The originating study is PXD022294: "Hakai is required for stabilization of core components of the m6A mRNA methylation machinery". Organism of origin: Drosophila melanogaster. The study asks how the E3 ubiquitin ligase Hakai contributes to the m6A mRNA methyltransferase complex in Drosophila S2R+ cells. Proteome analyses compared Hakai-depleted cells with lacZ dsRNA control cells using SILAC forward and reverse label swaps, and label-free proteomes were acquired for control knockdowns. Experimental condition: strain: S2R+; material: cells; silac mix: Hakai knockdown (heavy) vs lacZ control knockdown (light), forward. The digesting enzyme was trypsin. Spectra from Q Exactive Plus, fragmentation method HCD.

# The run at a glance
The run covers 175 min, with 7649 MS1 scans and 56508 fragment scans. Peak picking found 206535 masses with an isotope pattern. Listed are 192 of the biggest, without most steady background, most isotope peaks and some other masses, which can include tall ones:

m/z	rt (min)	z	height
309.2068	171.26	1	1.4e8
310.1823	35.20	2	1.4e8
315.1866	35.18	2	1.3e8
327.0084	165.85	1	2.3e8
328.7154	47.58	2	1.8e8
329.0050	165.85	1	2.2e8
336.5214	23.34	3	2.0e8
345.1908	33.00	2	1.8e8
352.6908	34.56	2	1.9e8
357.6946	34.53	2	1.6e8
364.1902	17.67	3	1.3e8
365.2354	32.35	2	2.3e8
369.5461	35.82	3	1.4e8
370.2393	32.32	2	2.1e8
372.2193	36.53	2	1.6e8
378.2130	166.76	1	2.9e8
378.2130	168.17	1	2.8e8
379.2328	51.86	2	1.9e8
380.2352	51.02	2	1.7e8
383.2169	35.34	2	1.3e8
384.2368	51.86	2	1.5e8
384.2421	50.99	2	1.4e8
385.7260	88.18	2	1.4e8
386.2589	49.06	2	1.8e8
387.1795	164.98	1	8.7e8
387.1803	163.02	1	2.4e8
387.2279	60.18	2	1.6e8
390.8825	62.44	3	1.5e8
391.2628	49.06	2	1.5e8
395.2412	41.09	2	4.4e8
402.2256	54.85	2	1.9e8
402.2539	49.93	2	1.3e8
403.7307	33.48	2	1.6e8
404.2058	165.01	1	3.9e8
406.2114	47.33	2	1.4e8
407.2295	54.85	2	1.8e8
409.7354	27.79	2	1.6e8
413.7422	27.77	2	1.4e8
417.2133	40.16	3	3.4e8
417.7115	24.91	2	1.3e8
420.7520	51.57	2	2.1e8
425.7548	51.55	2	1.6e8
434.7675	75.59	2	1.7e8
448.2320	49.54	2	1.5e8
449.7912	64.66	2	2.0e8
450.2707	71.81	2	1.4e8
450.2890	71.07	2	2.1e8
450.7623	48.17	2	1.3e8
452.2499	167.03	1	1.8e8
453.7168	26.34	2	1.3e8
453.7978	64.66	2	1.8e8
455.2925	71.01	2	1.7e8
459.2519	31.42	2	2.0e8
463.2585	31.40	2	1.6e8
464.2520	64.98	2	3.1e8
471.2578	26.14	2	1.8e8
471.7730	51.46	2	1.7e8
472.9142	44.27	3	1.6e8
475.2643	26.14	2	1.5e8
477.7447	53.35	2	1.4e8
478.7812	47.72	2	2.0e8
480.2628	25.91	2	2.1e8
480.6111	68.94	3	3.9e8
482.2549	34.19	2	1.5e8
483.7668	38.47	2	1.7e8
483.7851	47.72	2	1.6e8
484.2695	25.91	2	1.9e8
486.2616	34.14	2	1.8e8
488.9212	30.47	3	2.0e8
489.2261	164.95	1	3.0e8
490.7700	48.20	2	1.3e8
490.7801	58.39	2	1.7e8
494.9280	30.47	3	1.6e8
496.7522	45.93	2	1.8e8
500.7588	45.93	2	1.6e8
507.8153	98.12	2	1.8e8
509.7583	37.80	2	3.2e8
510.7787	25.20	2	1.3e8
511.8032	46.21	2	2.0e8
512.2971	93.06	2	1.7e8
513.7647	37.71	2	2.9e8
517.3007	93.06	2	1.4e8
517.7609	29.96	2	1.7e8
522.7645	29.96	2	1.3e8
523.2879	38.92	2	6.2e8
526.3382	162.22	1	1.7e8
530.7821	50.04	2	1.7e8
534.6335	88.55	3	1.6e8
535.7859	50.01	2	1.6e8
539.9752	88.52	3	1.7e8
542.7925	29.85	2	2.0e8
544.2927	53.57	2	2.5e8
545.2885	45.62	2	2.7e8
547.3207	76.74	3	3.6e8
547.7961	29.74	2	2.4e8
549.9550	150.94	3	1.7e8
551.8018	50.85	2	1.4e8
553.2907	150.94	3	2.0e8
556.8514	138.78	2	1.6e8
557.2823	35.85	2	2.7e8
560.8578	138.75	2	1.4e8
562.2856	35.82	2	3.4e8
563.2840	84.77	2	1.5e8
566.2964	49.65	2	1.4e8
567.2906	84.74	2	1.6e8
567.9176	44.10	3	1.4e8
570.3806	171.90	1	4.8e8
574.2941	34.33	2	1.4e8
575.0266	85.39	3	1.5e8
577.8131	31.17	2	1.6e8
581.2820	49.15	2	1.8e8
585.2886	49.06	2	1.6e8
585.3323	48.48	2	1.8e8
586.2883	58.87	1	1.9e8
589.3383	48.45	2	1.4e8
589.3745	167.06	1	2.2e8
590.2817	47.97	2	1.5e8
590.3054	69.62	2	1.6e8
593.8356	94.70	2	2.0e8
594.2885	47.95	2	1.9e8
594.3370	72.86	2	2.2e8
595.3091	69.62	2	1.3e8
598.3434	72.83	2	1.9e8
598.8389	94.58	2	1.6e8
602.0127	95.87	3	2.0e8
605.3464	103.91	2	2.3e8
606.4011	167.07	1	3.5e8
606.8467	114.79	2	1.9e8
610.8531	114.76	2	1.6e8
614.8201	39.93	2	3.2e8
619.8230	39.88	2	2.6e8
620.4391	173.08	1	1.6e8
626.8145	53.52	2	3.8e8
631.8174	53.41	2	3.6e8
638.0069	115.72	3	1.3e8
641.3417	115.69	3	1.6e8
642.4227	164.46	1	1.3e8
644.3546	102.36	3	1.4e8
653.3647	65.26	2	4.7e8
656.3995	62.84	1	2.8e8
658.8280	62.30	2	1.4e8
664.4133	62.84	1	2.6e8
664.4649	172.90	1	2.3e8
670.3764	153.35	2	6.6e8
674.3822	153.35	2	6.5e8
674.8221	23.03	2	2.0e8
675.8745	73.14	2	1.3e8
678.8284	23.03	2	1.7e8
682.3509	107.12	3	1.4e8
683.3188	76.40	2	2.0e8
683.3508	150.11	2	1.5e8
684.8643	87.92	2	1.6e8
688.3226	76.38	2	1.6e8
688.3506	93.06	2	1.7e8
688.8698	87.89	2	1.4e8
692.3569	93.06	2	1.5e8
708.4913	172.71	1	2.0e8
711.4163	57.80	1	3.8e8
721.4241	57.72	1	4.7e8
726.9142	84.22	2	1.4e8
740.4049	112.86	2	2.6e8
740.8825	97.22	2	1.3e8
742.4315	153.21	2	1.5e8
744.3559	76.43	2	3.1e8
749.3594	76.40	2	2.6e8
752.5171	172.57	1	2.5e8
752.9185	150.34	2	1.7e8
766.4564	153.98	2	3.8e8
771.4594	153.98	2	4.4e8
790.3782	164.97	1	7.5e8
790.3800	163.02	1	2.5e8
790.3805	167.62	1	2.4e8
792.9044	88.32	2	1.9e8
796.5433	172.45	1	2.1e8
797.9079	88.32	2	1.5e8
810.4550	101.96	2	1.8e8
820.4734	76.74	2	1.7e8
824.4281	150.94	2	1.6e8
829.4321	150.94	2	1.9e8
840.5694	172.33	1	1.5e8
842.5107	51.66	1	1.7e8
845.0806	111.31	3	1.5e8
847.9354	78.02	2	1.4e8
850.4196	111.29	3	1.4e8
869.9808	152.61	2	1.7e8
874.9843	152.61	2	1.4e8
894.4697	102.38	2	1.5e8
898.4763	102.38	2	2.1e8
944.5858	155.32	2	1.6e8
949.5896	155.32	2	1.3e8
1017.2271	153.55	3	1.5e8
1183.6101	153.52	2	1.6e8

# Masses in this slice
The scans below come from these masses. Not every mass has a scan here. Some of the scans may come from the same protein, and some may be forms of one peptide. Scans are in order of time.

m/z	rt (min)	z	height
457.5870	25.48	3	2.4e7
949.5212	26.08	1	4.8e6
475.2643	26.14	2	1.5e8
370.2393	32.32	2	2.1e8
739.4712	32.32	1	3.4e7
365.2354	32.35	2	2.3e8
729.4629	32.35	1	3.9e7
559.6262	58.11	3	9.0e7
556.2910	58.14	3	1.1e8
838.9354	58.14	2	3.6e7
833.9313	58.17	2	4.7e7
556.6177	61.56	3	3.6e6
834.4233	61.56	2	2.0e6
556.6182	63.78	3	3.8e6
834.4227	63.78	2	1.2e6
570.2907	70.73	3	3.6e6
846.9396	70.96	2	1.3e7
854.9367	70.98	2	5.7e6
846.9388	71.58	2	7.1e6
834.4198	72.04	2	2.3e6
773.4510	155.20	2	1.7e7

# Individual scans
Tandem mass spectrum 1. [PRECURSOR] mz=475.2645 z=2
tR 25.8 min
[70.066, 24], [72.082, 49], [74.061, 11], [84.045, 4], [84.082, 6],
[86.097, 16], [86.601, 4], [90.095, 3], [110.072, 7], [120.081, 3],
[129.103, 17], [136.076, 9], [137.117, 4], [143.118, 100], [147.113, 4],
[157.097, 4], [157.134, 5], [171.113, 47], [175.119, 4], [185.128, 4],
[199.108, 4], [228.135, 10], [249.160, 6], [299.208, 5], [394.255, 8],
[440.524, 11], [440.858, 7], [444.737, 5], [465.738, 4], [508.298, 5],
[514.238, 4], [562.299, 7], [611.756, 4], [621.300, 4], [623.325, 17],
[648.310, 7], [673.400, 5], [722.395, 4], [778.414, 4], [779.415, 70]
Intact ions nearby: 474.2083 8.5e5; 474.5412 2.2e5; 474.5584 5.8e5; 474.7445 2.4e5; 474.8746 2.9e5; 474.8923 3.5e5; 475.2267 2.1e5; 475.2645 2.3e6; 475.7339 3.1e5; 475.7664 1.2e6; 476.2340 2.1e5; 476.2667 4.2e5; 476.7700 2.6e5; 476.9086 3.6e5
Rank 1: AVGVDNPAAK[Label:13C(6)15N(2)], 99%
From: T-complex protein 1 subunit beta (CCT2, Q9W392)
Peak assignments: 70.066 is immonium P, 72.082 is immonium V, 129.103 is internal-VG-CO, 137.117 is y1-H2O, 143.118 is a2, 157.097 is internal-VG, 171.113 is b2, 228.135 is b3, 394.255 is y4, 508.298 is y5, 623.325 is y6, 722.395 is y7, 779.415 is y8

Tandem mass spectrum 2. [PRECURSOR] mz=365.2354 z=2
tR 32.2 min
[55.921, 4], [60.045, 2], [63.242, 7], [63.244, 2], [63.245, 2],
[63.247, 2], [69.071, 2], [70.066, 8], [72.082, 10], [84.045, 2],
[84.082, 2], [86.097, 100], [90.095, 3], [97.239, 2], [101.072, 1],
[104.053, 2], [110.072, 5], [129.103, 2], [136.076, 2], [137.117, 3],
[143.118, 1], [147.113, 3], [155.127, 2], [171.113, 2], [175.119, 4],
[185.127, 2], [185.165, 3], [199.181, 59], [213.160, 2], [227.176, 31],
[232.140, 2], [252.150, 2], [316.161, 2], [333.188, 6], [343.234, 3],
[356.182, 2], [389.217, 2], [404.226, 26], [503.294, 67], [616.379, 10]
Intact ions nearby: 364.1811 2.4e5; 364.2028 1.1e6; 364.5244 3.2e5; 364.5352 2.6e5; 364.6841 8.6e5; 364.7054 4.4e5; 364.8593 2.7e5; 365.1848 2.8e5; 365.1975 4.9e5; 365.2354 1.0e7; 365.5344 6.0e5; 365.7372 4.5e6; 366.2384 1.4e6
Rank 1: ILVATGR, 99%
From: T-complex protein 1 subunit beta (CCT2, Q9W392)
Peak assignments: 72.082 is immonium V, 86.097 is immonium L/I, 143.118 is internal-VA-CO, 171.113 is internal-VA, 175.119 is y1, 185.165 is internal-LV-CO, 199.181 is a2, 213.160 is internal-LV, 227.176 is b2, 232.140 is y2, 252.150 is y5²⁺, 316.161 is y3-NH3, 333.188 is y3, 404.226 is y4, 503.294 is y5, 616.379 is y6

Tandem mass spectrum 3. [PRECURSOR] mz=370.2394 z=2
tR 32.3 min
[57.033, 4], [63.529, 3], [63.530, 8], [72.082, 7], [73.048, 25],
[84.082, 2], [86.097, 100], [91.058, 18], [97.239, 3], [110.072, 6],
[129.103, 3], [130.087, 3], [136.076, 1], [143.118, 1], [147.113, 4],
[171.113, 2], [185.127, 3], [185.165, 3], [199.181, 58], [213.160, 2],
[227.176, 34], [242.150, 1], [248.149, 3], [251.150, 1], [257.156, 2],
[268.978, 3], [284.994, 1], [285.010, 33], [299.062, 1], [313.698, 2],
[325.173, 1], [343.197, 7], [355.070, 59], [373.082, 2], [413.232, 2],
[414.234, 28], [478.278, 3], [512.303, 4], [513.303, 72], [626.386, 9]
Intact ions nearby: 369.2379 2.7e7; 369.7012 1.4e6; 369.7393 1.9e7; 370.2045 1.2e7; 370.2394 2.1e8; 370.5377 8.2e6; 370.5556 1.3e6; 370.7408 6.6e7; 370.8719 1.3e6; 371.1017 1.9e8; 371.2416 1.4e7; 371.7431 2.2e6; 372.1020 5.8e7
Compared with scan 2, this peptide measures about 10.01 Da heavier. Shared peaks include that scan's b2. Shifted by that mass: that scan's y1 to 185.127, y2 to 242.150, y3 to 343.197, y4 to 414.234, y5 to 513.303.
Rank 1: ILVATGR[Label:13C(6)15N(4)], 99%
From: T-complex protein 1 subunit beta (CCT2, Q9W392)
Peak assignments: 72.082 is immonium V, 86.097 is immonium L/I, 143.118 is internal-VA-CO, 171.113 is internal-VA, 185.127 is y1, 185.165 is internal-LV-CO, 199.181 is a2, 213.160 is internal-LV, 227.176 is b2, 242.150 is y2, 248.149 is y5-H2O²⁺, 257.156 is y5²⁺, 313.698 is y6²⁺, 343.197 is y3, 414.234 is y4, 513.303 is y5, 626.386 is y6

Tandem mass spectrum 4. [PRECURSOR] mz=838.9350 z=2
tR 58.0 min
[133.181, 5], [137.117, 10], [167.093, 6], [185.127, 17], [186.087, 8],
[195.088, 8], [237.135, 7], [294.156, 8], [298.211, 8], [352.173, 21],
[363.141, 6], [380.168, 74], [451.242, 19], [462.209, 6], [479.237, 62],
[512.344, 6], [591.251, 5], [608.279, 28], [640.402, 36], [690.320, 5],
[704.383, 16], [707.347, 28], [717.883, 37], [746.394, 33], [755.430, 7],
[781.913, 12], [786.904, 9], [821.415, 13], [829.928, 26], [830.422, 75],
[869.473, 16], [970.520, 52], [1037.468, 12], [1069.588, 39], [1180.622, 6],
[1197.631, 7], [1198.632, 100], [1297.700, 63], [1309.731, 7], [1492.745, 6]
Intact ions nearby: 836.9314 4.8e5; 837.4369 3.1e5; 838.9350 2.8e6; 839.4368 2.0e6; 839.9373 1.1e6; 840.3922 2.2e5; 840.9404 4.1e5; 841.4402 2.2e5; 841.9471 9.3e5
Rank 1: NAGHVEVTNDGATILR[Label:13C(6)15N(4)], 99%
From: T-complex protein 1 subunit beta (CCT2, Q9W392)
Peak assignments: 167.093 is internal-GH-CO, 185.127 is y1, 186.087 is b2, 195.088 is internal-GH, 237.135 is internal-HV, 294.156 is internal-GHV, 298.211 is y2, 352.173 is a4, 363.141 is b4-NH3, 380.168 is b4, 451.242 is a5, 462.209 is b5-NH3, 479.237 is b5, 512.344 is y4, 591.251 is b6-NH3, 608.279 is b6, 640.402 is y6, 707.347 is b7, 717.883 is y13²⁺, 746.394 is y14²⁺, 755.430 is y7, 781.913 is y15²⁺, 829.928 is precursor-H2O²⁺, 830.422 is precursor-NH3²⁺, 869.473 is y8, 970.520 is y9, 1037.468 is b10, 1069.588 is y10, 1180.622 is y11-H2O, 1198.632 is y11, 1297.700 is y12, 1492.745 is b15

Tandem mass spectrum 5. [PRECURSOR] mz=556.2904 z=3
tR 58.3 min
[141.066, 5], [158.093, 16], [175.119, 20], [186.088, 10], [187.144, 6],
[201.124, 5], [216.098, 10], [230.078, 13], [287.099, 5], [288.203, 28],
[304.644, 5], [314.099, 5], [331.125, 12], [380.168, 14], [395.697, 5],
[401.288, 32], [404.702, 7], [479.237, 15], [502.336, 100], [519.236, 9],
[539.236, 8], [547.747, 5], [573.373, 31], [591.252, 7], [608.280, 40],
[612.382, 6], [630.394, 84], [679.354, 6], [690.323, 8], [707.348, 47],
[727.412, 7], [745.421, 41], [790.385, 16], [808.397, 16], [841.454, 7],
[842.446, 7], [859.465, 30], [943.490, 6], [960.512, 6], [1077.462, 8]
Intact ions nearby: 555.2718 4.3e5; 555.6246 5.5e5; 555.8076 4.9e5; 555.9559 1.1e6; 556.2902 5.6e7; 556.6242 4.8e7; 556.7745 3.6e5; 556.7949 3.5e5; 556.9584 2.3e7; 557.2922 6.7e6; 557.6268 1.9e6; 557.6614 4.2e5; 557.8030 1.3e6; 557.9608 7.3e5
Against scan 4, this peptide measures about 10.01 Da lighter. Shared peaks include scan 4's b2, b4, b5, b6 and b7. Moved by the same mass: that scan's y1 to 175.119, y2 to 288.203, y4 to 502.336, y6 to 630.394, y7 to 745.421.
Rank 1: NAGHVEVTNDGATILR, 99%
From: T-complex protein 1 subunit beta (CCT2, Q9W392)
Peak assignments: 158.093 is a2, 175.119 is y1, 186.088 is b2, 201.124 is internal-VT, 216.098 is internal-TN, 230.078 is internal-ND, 287.099 is internal-NDG, 288.203 is y2, 304.644 is b6²⁺, 331.125 is internal-TND, 380.168 is b4, 395.697 is b8-H2O²⁺, 401.288 is y3, 404.702 is b8²⁺, 479.237 is b5, 502.336 is y4, 519.236 is b10²⁺, 539.236 is b11-NH3²⁺, 547.747 is b11²⁺, 573.373 is y5, 591.252 is b6-NH3, 608.280 is b6, 612.382 is y6-H2O, 630.394 is y6, 679.354 is a7, 707.348 is b7, 727.412 is y7-H2O, 745.421 is y7, 790.385 is b8-H2O, 808.397 is b8, 841.454 is y8-H2O, 842.446 is y8-NH3, 859.465 is y8, 943.490 is y9-NH3, 960.512 is y9, 1077.462 is b11-NH3

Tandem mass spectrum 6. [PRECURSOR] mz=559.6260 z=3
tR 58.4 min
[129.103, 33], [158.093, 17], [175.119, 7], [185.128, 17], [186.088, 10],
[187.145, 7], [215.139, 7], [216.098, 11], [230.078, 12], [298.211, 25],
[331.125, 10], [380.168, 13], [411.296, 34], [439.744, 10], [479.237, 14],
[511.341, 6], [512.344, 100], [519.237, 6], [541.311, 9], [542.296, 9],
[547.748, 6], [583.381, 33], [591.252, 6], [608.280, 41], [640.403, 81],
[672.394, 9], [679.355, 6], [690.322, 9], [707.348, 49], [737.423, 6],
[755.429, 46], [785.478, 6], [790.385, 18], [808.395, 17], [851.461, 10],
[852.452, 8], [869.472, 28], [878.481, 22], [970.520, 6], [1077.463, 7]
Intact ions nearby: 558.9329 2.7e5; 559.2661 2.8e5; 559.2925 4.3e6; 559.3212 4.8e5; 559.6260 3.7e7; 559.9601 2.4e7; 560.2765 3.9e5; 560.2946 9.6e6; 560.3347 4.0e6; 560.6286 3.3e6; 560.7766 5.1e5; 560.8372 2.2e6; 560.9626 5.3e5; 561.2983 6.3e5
The same neutral mass as scan 4, at another charge and at about the same time. Recurring here: scan 4's b7, y1, y2, y4, y6, y7, y8 and y9.
Rank 1: NAGHVEVTNDGATILR[Label:13C(6)15N(4)], 99%
From: T-complex protein 1 subunit beta (CCT2, Q9W392)
Peak assignments: 158.093 is a2, 185.128 is y1, 186.088 is b2, 187.145 is internal-TI-CO, 215.139 is internal-TI, 216.098 is internal-TN, 230.078 is internal-ND, 298.211 is y2, 331.125 is internal-TND, 380.168 is b4, 411.296 is y3, 479.237 is b5, 512.344 is y4, 519.237 is b10²⁺, 547.748 is b11²⁺, 583.381 is y5, 591.252 is b6-NH3, 608.280 is b6, 640.403 is y6, 679.355 is a7, 707.348 is b7, 737.423 is y7-H2O, 755.429 is y7, 790.385 is b8-H2O, 808.395 is b8, 851.461 is y8-H2O, 852.452 is y8-NH3, 869.472 is y8, 970.520 is y9, 1077.463 is b11-NH3

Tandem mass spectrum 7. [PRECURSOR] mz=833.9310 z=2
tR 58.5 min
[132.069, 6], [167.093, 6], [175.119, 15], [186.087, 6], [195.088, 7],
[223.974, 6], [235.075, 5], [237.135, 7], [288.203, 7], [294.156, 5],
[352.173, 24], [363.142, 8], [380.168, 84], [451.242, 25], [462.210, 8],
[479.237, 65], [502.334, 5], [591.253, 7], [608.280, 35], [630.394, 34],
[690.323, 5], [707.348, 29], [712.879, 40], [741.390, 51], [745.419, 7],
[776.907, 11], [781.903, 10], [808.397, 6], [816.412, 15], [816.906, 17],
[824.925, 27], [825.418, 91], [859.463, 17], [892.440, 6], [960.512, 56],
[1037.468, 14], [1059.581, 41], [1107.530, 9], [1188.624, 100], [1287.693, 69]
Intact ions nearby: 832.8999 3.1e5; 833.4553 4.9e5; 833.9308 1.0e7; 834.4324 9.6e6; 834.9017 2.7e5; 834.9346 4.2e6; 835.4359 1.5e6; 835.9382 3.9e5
Same neutral mass as scan 5, in a different charge state and at about the same time. The peaks in common include scan 5's b8, y1, y2, y4, y6, y7, y8 and y9.
Rank 1: NAGHVEVTNDGATILR, 99%
From: T-complex protein 1 subunit beta (CCT2, Q9W392)
Peak assignments: 167.093 is internal-GH-CO, 175.119 is y1, 186.087 is b2, 195.088 is internal-GH, 237.135 is internal-HV, 288.203 is y2, 294.156 is internal-GHV, 352.173 is a4, 363.142 is b4-NH3, 380.168 is b4, 451.242 is a5, 462.210 is b5-NH3, 479.237 is b5, 502.334 is y4, 591.253 is b6-NH3, 608.280 is b6, 630.394 is y6, 707.348 is b7, 712.879 is y13²⁺, 741.390 is y14²⁺, 745.419 is y7, 776.907 is y15²⁺, 808.397 is b8, 824.925 is precursor-H2O²⁺, 825.418 is precursor-NH3²⁺, 859.463 is y8, 960.512 is y9, 1037.468 is b10, 1059.581 is y10, 1188.624 is y11, 1287.693 is y12

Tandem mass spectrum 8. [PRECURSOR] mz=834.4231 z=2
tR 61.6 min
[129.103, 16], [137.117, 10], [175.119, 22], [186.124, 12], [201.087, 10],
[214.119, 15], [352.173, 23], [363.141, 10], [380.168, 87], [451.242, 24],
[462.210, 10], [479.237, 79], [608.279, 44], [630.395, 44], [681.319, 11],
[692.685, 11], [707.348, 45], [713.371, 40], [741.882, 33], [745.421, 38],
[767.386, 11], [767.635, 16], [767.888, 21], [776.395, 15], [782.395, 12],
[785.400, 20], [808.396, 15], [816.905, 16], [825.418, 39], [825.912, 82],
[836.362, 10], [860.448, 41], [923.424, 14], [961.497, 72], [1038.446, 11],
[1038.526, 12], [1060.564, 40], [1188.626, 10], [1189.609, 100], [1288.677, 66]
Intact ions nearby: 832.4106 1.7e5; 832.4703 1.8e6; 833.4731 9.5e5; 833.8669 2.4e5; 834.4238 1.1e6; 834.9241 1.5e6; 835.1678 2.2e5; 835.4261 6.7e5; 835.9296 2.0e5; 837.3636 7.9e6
Relative to scan 5, this peptide measures about 0.98 Da heavier. Recurring here: scan 5's b4, b5, b6, b7, b8, y1, y6 and y7. Moved by the same mass: that scan's y8 to 860.448, y9 to 961.497.
Rank 1: NAGHVEVTN[Deamidated]DGATILR, 99%
From: T-complex protein 1 subunit beta (CCT2, Q9W392)
Peak assignments: 175.119 is y1, 352.173 is a4, 363.141 is b4-NH3, 380.168 is b4, 451.242 is a5, 479.237 is b5, 608.279 is b6, 630.395 is y6, 707.348 is b7, 713.371 is y13²⁺, 741.882 is y14²⁺, 745.421 is y7, 808.396 is b8, 825.418 is precursor-H2O²⁺, 825.912 is precursor-NH3²⁺, 860.448 is y8, 923.424 is b9, 961.497 is y9, 1038.446 is b10, 1060.564 is y10, 1189.609 is y11, 1288.677 is y12

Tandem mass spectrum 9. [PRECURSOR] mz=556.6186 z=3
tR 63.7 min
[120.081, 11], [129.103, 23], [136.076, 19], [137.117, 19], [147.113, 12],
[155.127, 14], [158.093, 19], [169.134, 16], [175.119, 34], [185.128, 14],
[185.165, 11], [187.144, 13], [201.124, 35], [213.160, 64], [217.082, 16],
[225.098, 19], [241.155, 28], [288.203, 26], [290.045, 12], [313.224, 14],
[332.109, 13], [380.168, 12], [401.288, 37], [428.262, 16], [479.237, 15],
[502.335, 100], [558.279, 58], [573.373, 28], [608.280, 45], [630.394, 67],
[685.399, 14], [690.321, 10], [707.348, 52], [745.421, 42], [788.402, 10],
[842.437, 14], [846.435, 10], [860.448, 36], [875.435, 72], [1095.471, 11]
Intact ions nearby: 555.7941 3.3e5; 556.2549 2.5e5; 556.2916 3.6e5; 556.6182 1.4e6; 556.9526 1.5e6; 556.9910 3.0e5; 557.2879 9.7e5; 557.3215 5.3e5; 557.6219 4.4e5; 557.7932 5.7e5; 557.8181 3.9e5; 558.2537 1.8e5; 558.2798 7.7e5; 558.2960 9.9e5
Same neutral mass as scan 8, at another charge, but 2 min later. The peaks in common include that scan's b4, b5, b6, b7, y1, y6, y7 and y8.
Rank 1: NAGHVEVTN[Deamidated]DGATILR, 99%
From: T-complex protein 1 subunit beta (CCT2, Q9W392)
Peak assignments: 158.093 is a2, 175.119 is y1, 201.124 is internal-VT, 217.082 is internal-TN[Deamidated], 225.098 is b3-H2O, 288.203 is y2, 332.109 is internal-TN[Deamidated]D, 380.168 is b4, 401.288 is y3, 479.237 is b5, 502.335 is y4, 573.373 is y5, 608.280 is b6, 630.394 is y6, 690.321 is b7-NH3, 707.348 is b7, 745.421 is y7, 842.437 is y8-H2O, 860.448 is y8, 1095.471 is b11

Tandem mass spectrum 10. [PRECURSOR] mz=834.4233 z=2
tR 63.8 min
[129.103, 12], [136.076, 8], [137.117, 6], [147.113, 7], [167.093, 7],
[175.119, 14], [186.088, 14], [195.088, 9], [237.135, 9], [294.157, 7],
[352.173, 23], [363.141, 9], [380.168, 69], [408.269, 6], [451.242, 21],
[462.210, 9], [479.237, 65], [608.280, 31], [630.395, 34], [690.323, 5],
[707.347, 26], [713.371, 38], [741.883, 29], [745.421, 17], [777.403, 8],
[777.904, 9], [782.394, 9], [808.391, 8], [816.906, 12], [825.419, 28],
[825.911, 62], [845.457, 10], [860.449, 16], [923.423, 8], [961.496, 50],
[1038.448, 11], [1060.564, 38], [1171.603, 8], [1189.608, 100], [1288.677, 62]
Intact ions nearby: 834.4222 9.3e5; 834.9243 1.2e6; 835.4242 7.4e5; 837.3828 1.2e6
Same precursor as scan 8, but 2 min later. Recurring here: scan 8's y7, y8, y9, y10, y11, y12, y13²⁺ and y14²⁺.
Rank 1: NAGHVEVTN[Deamidated]DGATILR, 99%
From: T-complex protein 1 subunit beta (CCT2, Q9W392)
Peak assignments: 167.093 is internal-GH-CO, 175.119 is y1, 186.088 is b2, 195.088 is internal-GH, 237.135 is internal-HV, 294.157 is internal-GHV, 352.173 is a4, 363.141 is b4-NH3, 380.168 is b4, 451.242 is a5, 479.237 is b5, 608.280 is b6, 630.395 is y6, 690.323 is b7-NH3, 707.347 is b7, 713.371 is y13²⁺, 741.883 is y14²⁺, 745.421 is y7, 777.403 is y15²⁺, 777.904 is y15²⁺ M+1, 808.391 is b8, 825.419 is precursor-H2O²⁺, 825.911 is precursor-NH3²⁺, 860.449 is y8, 923.423 is b9, 961.496 is y9, 1038.448 is b10, 1060.564 is y10, 1171.603 is y11-H2O, 1189.608 is y11, 1288.677 is y12

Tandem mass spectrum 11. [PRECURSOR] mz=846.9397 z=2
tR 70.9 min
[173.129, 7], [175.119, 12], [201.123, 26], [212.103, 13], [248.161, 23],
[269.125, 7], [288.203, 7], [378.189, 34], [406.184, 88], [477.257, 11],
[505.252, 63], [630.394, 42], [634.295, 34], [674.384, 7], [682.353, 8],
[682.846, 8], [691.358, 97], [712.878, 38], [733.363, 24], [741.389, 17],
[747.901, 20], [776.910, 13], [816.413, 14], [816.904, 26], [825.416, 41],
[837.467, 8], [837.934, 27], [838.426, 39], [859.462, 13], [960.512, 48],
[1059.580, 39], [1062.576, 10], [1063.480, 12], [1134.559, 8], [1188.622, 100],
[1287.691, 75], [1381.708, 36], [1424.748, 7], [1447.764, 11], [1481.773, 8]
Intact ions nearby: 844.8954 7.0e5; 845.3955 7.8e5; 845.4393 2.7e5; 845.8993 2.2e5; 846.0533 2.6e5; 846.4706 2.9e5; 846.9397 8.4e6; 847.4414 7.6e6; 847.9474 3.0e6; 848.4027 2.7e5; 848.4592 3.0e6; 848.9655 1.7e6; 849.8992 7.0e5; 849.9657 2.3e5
Relative to scan 5, the neutral mass is about 26.02 Da heavier. The peaks in common include that scan's y1, y2, y6, y8 and y9. Moved by the same mass: scan 5's b2 to 212.103, b4 to 406.184, b5 to 505.252, b6 to 634.295, b7 to 733.363.
Rank 1: [Delta:H(2)C(2)]-NAGHVEVTNDGATILR, 85%
From: T-complex protein 1 subunit beta (CCT2, Q9W392)
Peak assignments: 173.129 is internal-VT-CO, 175.119 is y1, 201.123 is internal-VT, 212.103 is b2, 269.125 is b3, 288.203 is y2, 378.189 is a4, 406.184 is b4, 477.257 is a5, 505.252 is b5, 630.394 is y6, 634.295 is b6, 712.878 is y13²⁺, 733.363 is b7, 741.389 is y14²⁺, 776.910 is y15²⁺, 837.934 is precursor-H2O²⁺, 838.426 is precursor-NH3²⁺, 859.462 is y8, 960.512 is y9, 1059.580 is y10, 1063.480 is b10, 1188.622 is y11, 1287.691 is y12, 1424.748 is y13, 1481.773 is y14

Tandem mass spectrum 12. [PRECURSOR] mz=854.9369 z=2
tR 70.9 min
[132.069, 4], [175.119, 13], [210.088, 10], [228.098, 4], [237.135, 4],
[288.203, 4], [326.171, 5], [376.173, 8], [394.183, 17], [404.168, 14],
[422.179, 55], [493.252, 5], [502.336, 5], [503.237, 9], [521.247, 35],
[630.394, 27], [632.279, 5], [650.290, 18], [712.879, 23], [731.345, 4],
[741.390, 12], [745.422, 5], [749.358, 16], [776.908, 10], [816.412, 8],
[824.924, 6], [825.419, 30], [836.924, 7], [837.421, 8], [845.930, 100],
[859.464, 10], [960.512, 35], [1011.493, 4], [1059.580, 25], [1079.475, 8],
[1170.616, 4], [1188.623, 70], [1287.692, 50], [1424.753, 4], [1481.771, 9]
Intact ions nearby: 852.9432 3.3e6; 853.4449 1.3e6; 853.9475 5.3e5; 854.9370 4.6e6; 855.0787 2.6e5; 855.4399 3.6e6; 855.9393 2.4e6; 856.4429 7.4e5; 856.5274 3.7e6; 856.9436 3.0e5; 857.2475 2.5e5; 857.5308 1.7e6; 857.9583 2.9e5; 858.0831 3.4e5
Compared with scan 5, this peptide measures about 42.01 Da heavier. Recurring here: that scan's y1, y2, y4, y6, y7, y8 and y9. Shifted by that mass: that scan's b2 to 228.098, b4 to 422.179, b5 to 521.247, b6 to 650.290, b7 to 749.358.
Rank 1: [Acetyl]-NAGHVEVTNDGATILR, 90%
From: T-complex protein 1 subunit beta (CCT2, Q9W392)
Peak assignments: 175.119 is y1, 210.088 is b2-H2O, 228.098 is b2, 237.135 is internal-HV, 288.203 is y2, 394.183 is a4, 404.168 is b4-H2O, 422.179 is b4, 493.252 is a5, 502.336 is y4, 503.237 is b5-H2O, 521.247 is b5, 630.394 is y6, 632.279 is b6-H2O, 650.290 is b6, 712.879 is y13²⁺, 731.345 is b7-H2O, 741.390 is y14²⁺, 745.422 is y7, 749.358 is b7, 776.908 is y15²⁺, 845.930 is precursor-H2O²⁺, 859.464 is y8, 960.512 is y9, 1059.580 is y10, 1079.475 is b10, 1170.616 is y11-H2O, 1188.623 is y11, 1287.692 is y12, 1424.753 is y13, 1481.771 is y14

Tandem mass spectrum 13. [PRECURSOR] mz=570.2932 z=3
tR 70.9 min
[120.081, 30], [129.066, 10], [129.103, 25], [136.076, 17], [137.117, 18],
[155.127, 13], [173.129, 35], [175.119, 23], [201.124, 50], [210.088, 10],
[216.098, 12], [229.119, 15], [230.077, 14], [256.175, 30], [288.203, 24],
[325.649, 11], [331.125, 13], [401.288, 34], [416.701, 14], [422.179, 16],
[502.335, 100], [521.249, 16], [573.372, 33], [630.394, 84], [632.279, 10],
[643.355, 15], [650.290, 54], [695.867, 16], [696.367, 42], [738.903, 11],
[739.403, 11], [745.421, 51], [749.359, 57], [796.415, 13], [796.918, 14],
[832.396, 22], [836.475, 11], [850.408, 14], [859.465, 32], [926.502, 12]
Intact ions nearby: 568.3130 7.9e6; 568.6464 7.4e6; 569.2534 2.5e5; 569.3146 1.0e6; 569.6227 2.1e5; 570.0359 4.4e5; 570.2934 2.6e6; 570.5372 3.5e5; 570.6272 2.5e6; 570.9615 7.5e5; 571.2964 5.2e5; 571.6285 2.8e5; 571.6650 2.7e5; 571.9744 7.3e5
The same neutral mass as scan 12, in a different charge state and at about the same time. Shared peaks include scan 12's b6, b7, y1, y2, y4, y6, y7 and y8.
Rank 1: [Acetyl]-NAGHVEVTNDGATILR, 80%
From: T-complex protein 1 subunit beta (CCT2, Q9W392), if the peptide is right
Peak assignments: 129.066 is a1, 173.129 is internal-VT-CO, 175.119 is y1, 201.124 is internal-VT, 210.088 is b2-H2O, 216.098 is internal-TN, 229.119 is internal-VE, 230.077 is internal-ND, 288.203 is y2, 325.649 is b6²⁺, 331.125 is internal-TND, 401.288 is y3, 416.701 is b8-H2O²⁺, 422.179 is b4, 502.335 is y4, 521.249 is b5, 573.372 is y5, 630.394 is y6, 632.279 is b6-H2O, 650.290 is b6, 745.421 is y7, 749.359 is b7, 832.396 is b8-H2O, 850.408 is b8, 859.465 is y8

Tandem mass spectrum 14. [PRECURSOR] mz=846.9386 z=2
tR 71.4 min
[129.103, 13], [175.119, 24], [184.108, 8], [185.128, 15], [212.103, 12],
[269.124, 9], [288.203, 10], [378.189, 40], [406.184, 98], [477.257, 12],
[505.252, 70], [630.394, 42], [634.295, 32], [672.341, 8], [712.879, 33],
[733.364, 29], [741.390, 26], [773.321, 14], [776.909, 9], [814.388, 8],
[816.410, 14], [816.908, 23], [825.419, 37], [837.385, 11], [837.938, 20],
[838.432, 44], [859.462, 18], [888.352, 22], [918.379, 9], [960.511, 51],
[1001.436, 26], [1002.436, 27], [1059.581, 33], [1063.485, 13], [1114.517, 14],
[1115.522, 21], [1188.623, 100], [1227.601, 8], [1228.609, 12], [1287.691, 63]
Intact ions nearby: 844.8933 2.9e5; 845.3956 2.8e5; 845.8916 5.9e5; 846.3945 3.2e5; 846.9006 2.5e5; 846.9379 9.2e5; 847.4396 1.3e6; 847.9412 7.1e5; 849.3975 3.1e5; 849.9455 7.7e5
Same precursor as scan 11. Shared peaks include scan 11's y8, y9, y10, y11, y12, y13²⁺, y14²⁺ and y15²⁺.
Rank 1: [Delta:H(2)C(2)]-NAGHVEVTNDGATILR, 85%
From: T-complex protein 1 subunit beta (CCT2, Q9W392)
Peak assignments: 175.119 is y1, 184.108 is a2, 212.103 is b2, 269.124 is b3, 288.203 is y2, 378.189 is a4, 406.184 is b4, 477.257 is a5, 505.252 is b5, 630.394 is y6, 634.295 is b6, 712.879 is y13²⁺, 733.364 is b7, 741.390 is y14²⁺, 776.909 is y15²⁺, 837.938 is precursor-H2O²⁺, 838.432 is precursor-NH3²⁺, 859.462 is y8, 960.511 is y9, 1059.581 is y10, 1063.485 is b10, 1188.623 is y11, 1287.691 is y12

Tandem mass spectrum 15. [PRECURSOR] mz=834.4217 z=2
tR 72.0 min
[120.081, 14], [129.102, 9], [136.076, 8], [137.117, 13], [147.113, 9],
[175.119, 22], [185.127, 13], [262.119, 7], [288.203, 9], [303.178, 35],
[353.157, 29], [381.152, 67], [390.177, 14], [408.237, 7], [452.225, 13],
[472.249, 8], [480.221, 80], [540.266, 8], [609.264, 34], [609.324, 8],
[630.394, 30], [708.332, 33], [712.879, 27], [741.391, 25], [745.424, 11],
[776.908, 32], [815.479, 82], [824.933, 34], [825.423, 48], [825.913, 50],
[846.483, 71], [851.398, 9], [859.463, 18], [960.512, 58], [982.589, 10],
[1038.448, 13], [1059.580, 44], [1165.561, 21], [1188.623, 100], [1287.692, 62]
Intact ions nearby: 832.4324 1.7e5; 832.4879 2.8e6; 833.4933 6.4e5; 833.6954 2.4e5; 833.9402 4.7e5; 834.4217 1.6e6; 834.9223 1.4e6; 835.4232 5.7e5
The same precursor as scan 8, but 10 min later. A modification may sit on another residue here, which would move the fragments between the two sites. Shared peaks include that scan's b10, y1, y6 and y7.
Rank 1: N[Deamidated]AGHVEVTNDGATILR, 99%
From: T-complex protein 1 subunit beta (CCT2, Q9W392)
Peak assignments: 175.119 is y1, 288.203 is y2, 353.157 is a4, 381.152 is b4, 452.225 is a5, 472.249 is y9-NH3²⁺, 480.221 is b5, 609.264 is b6, 630.394 is y6, 708.332 is b7, 712.879 is y13²⁺, 741.391 is y14²⁺, 745.424 is y7, 776.908 is y15²⁺, 825.423 is precursor-H2O²⁺, 825.913 is precursor-NH3²⁺, 859.463 is y8, 960.512 is y9, 1038.448 is b10, 1059.580 is y10, 1188.623 is y11, 1287.692 is y12

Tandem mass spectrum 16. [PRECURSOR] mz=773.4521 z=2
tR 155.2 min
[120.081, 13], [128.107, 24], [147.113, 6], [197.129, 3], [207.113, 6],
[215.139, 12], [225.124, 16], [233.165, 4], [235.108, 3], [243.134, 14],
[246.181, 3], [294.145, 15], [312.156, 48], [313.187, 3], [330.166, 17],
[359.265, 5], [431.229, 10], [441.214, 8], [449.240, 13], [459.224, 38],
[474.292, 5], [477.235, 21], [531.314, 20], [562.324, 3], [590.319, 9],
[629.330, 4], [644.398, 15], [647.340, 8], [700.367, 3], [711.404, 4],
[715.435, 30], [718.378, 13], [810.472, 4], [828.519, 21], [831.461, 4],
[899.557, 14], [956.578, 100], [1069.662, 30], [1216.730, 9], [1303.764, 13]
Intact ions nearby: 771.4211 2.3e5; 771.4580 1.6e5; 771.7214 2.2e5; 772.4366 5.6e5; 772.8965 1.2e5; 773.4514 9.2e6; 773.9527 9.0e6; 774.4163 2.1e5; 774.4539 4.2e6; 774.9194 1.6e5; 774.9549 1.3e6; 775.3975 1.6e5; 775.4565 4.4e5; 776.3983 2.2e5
Rank 1: [Acetyl]-LSSFIGAIAIGDLVK, 90%
From: T-complex protein 1 subunit beta (CCT2, Q9W392)
Peak assignments: 120.081 is immonium F, 128.107 is a1, 147.113 is y1, 207.113 is internal-SF-CO, 215.139 is a2, 225.124 is b2-H2O, 235.108 is internal-SF, 243.134 is b2, 246.181 is y2, 312.156 is b3-H2O, 313.187 is internal-GAIA, 330.166 is b3, 359.265 is y3, 449.240 is a4, 459.224 is b4-H2O, 474.292 is y4, 477.235 is b4, 531.314 is y5, 562.324 is a5, 590.319 is b5, 629.330 is b6-H2O, 644.398 is y6, 647.340 is b6, 700.367 is b7-H2O, 715.435 is y7, 718.378 is b7, 828.519 is y8, 831.461 is b8, 899.557 is y9, 956.578 is y10, 1069.662 is y11, 1216.730 is y12, 1303.764 is y13

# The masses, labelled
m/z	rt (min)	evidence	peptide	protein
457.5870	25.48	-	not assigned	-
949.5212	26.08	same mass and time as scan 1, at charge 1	AVGVDNPAAK[Label:13C(6)15N(2)]	CCT2
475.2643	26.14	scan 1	AVGVDNPAAK[Label:13C(6)15N(2)]	CCT2
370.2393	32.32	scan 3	ILVATGR[Label:13C(6)15N(4)]	CCT2
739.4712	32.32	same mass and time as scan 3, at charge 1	ILVATGR[Label:13C(6)15N(4)]	CCT2
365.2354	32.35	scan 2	ILVATGR	CCT2
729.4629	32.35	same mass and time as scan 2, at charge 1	ILVATGR	CCT2
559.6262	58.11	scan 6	NAGHVEVTNDGATILR[Label:13C(6)15N(4)]	CCT2
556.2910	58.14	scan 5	NAGHVEVTNDGATILR	CCT2
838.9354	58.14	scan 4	NAGHVEVTNDGATILR[Label:13C(6)15N(4)]	CCT2
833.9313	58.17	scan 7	NAGHVEVTNDGATILR	CCT2
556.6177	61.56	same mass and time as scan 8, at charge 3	NAGHVEVTN[Deamidated]DGATILR	CCT2
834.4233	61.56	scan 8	NAGHVEVTN[Deamidated]DGATILR	CCT2
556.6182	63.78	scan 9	NAGHVEVTN[Deamidated]DGATILR	CCT2
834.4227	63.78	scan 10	NAGHVEVTN[Deamidated]DGATILR	CCT2
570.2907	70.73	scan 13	[Acetyl]-NAGHVEVTNDGATILR (uncertain)	CCT2, if the peptide is right
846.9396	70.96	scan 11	[Delta:H(2)C(2)]-NAGHVEVTNDGATILR	CCT2
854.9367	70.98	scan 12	[Acetyl]-NAGHVEVTNDGATILR	CCT2
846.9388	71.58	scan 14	[Delta:H(2)C(2)]-NAGHVEVTNDGATILR	CCT2
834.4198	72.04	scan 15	N[Deamidated]AGHVEVTNDGATILR	CCT2
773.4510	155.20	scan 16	[Acetyl]-LSSFIGAIAIGDLVK	CCT2

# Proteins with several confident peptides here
- Scans 1, 2, 3, 4, 5, 6, 7, 8, 9, 10, 11, 12, 14, 15 and 16: 4 peptides of T-complex protein 1 subunit beta (CCT2, Q9W392). These scans cover residues 25-39 and 50-82 of its 535 residues. Scan 13 may belong here too.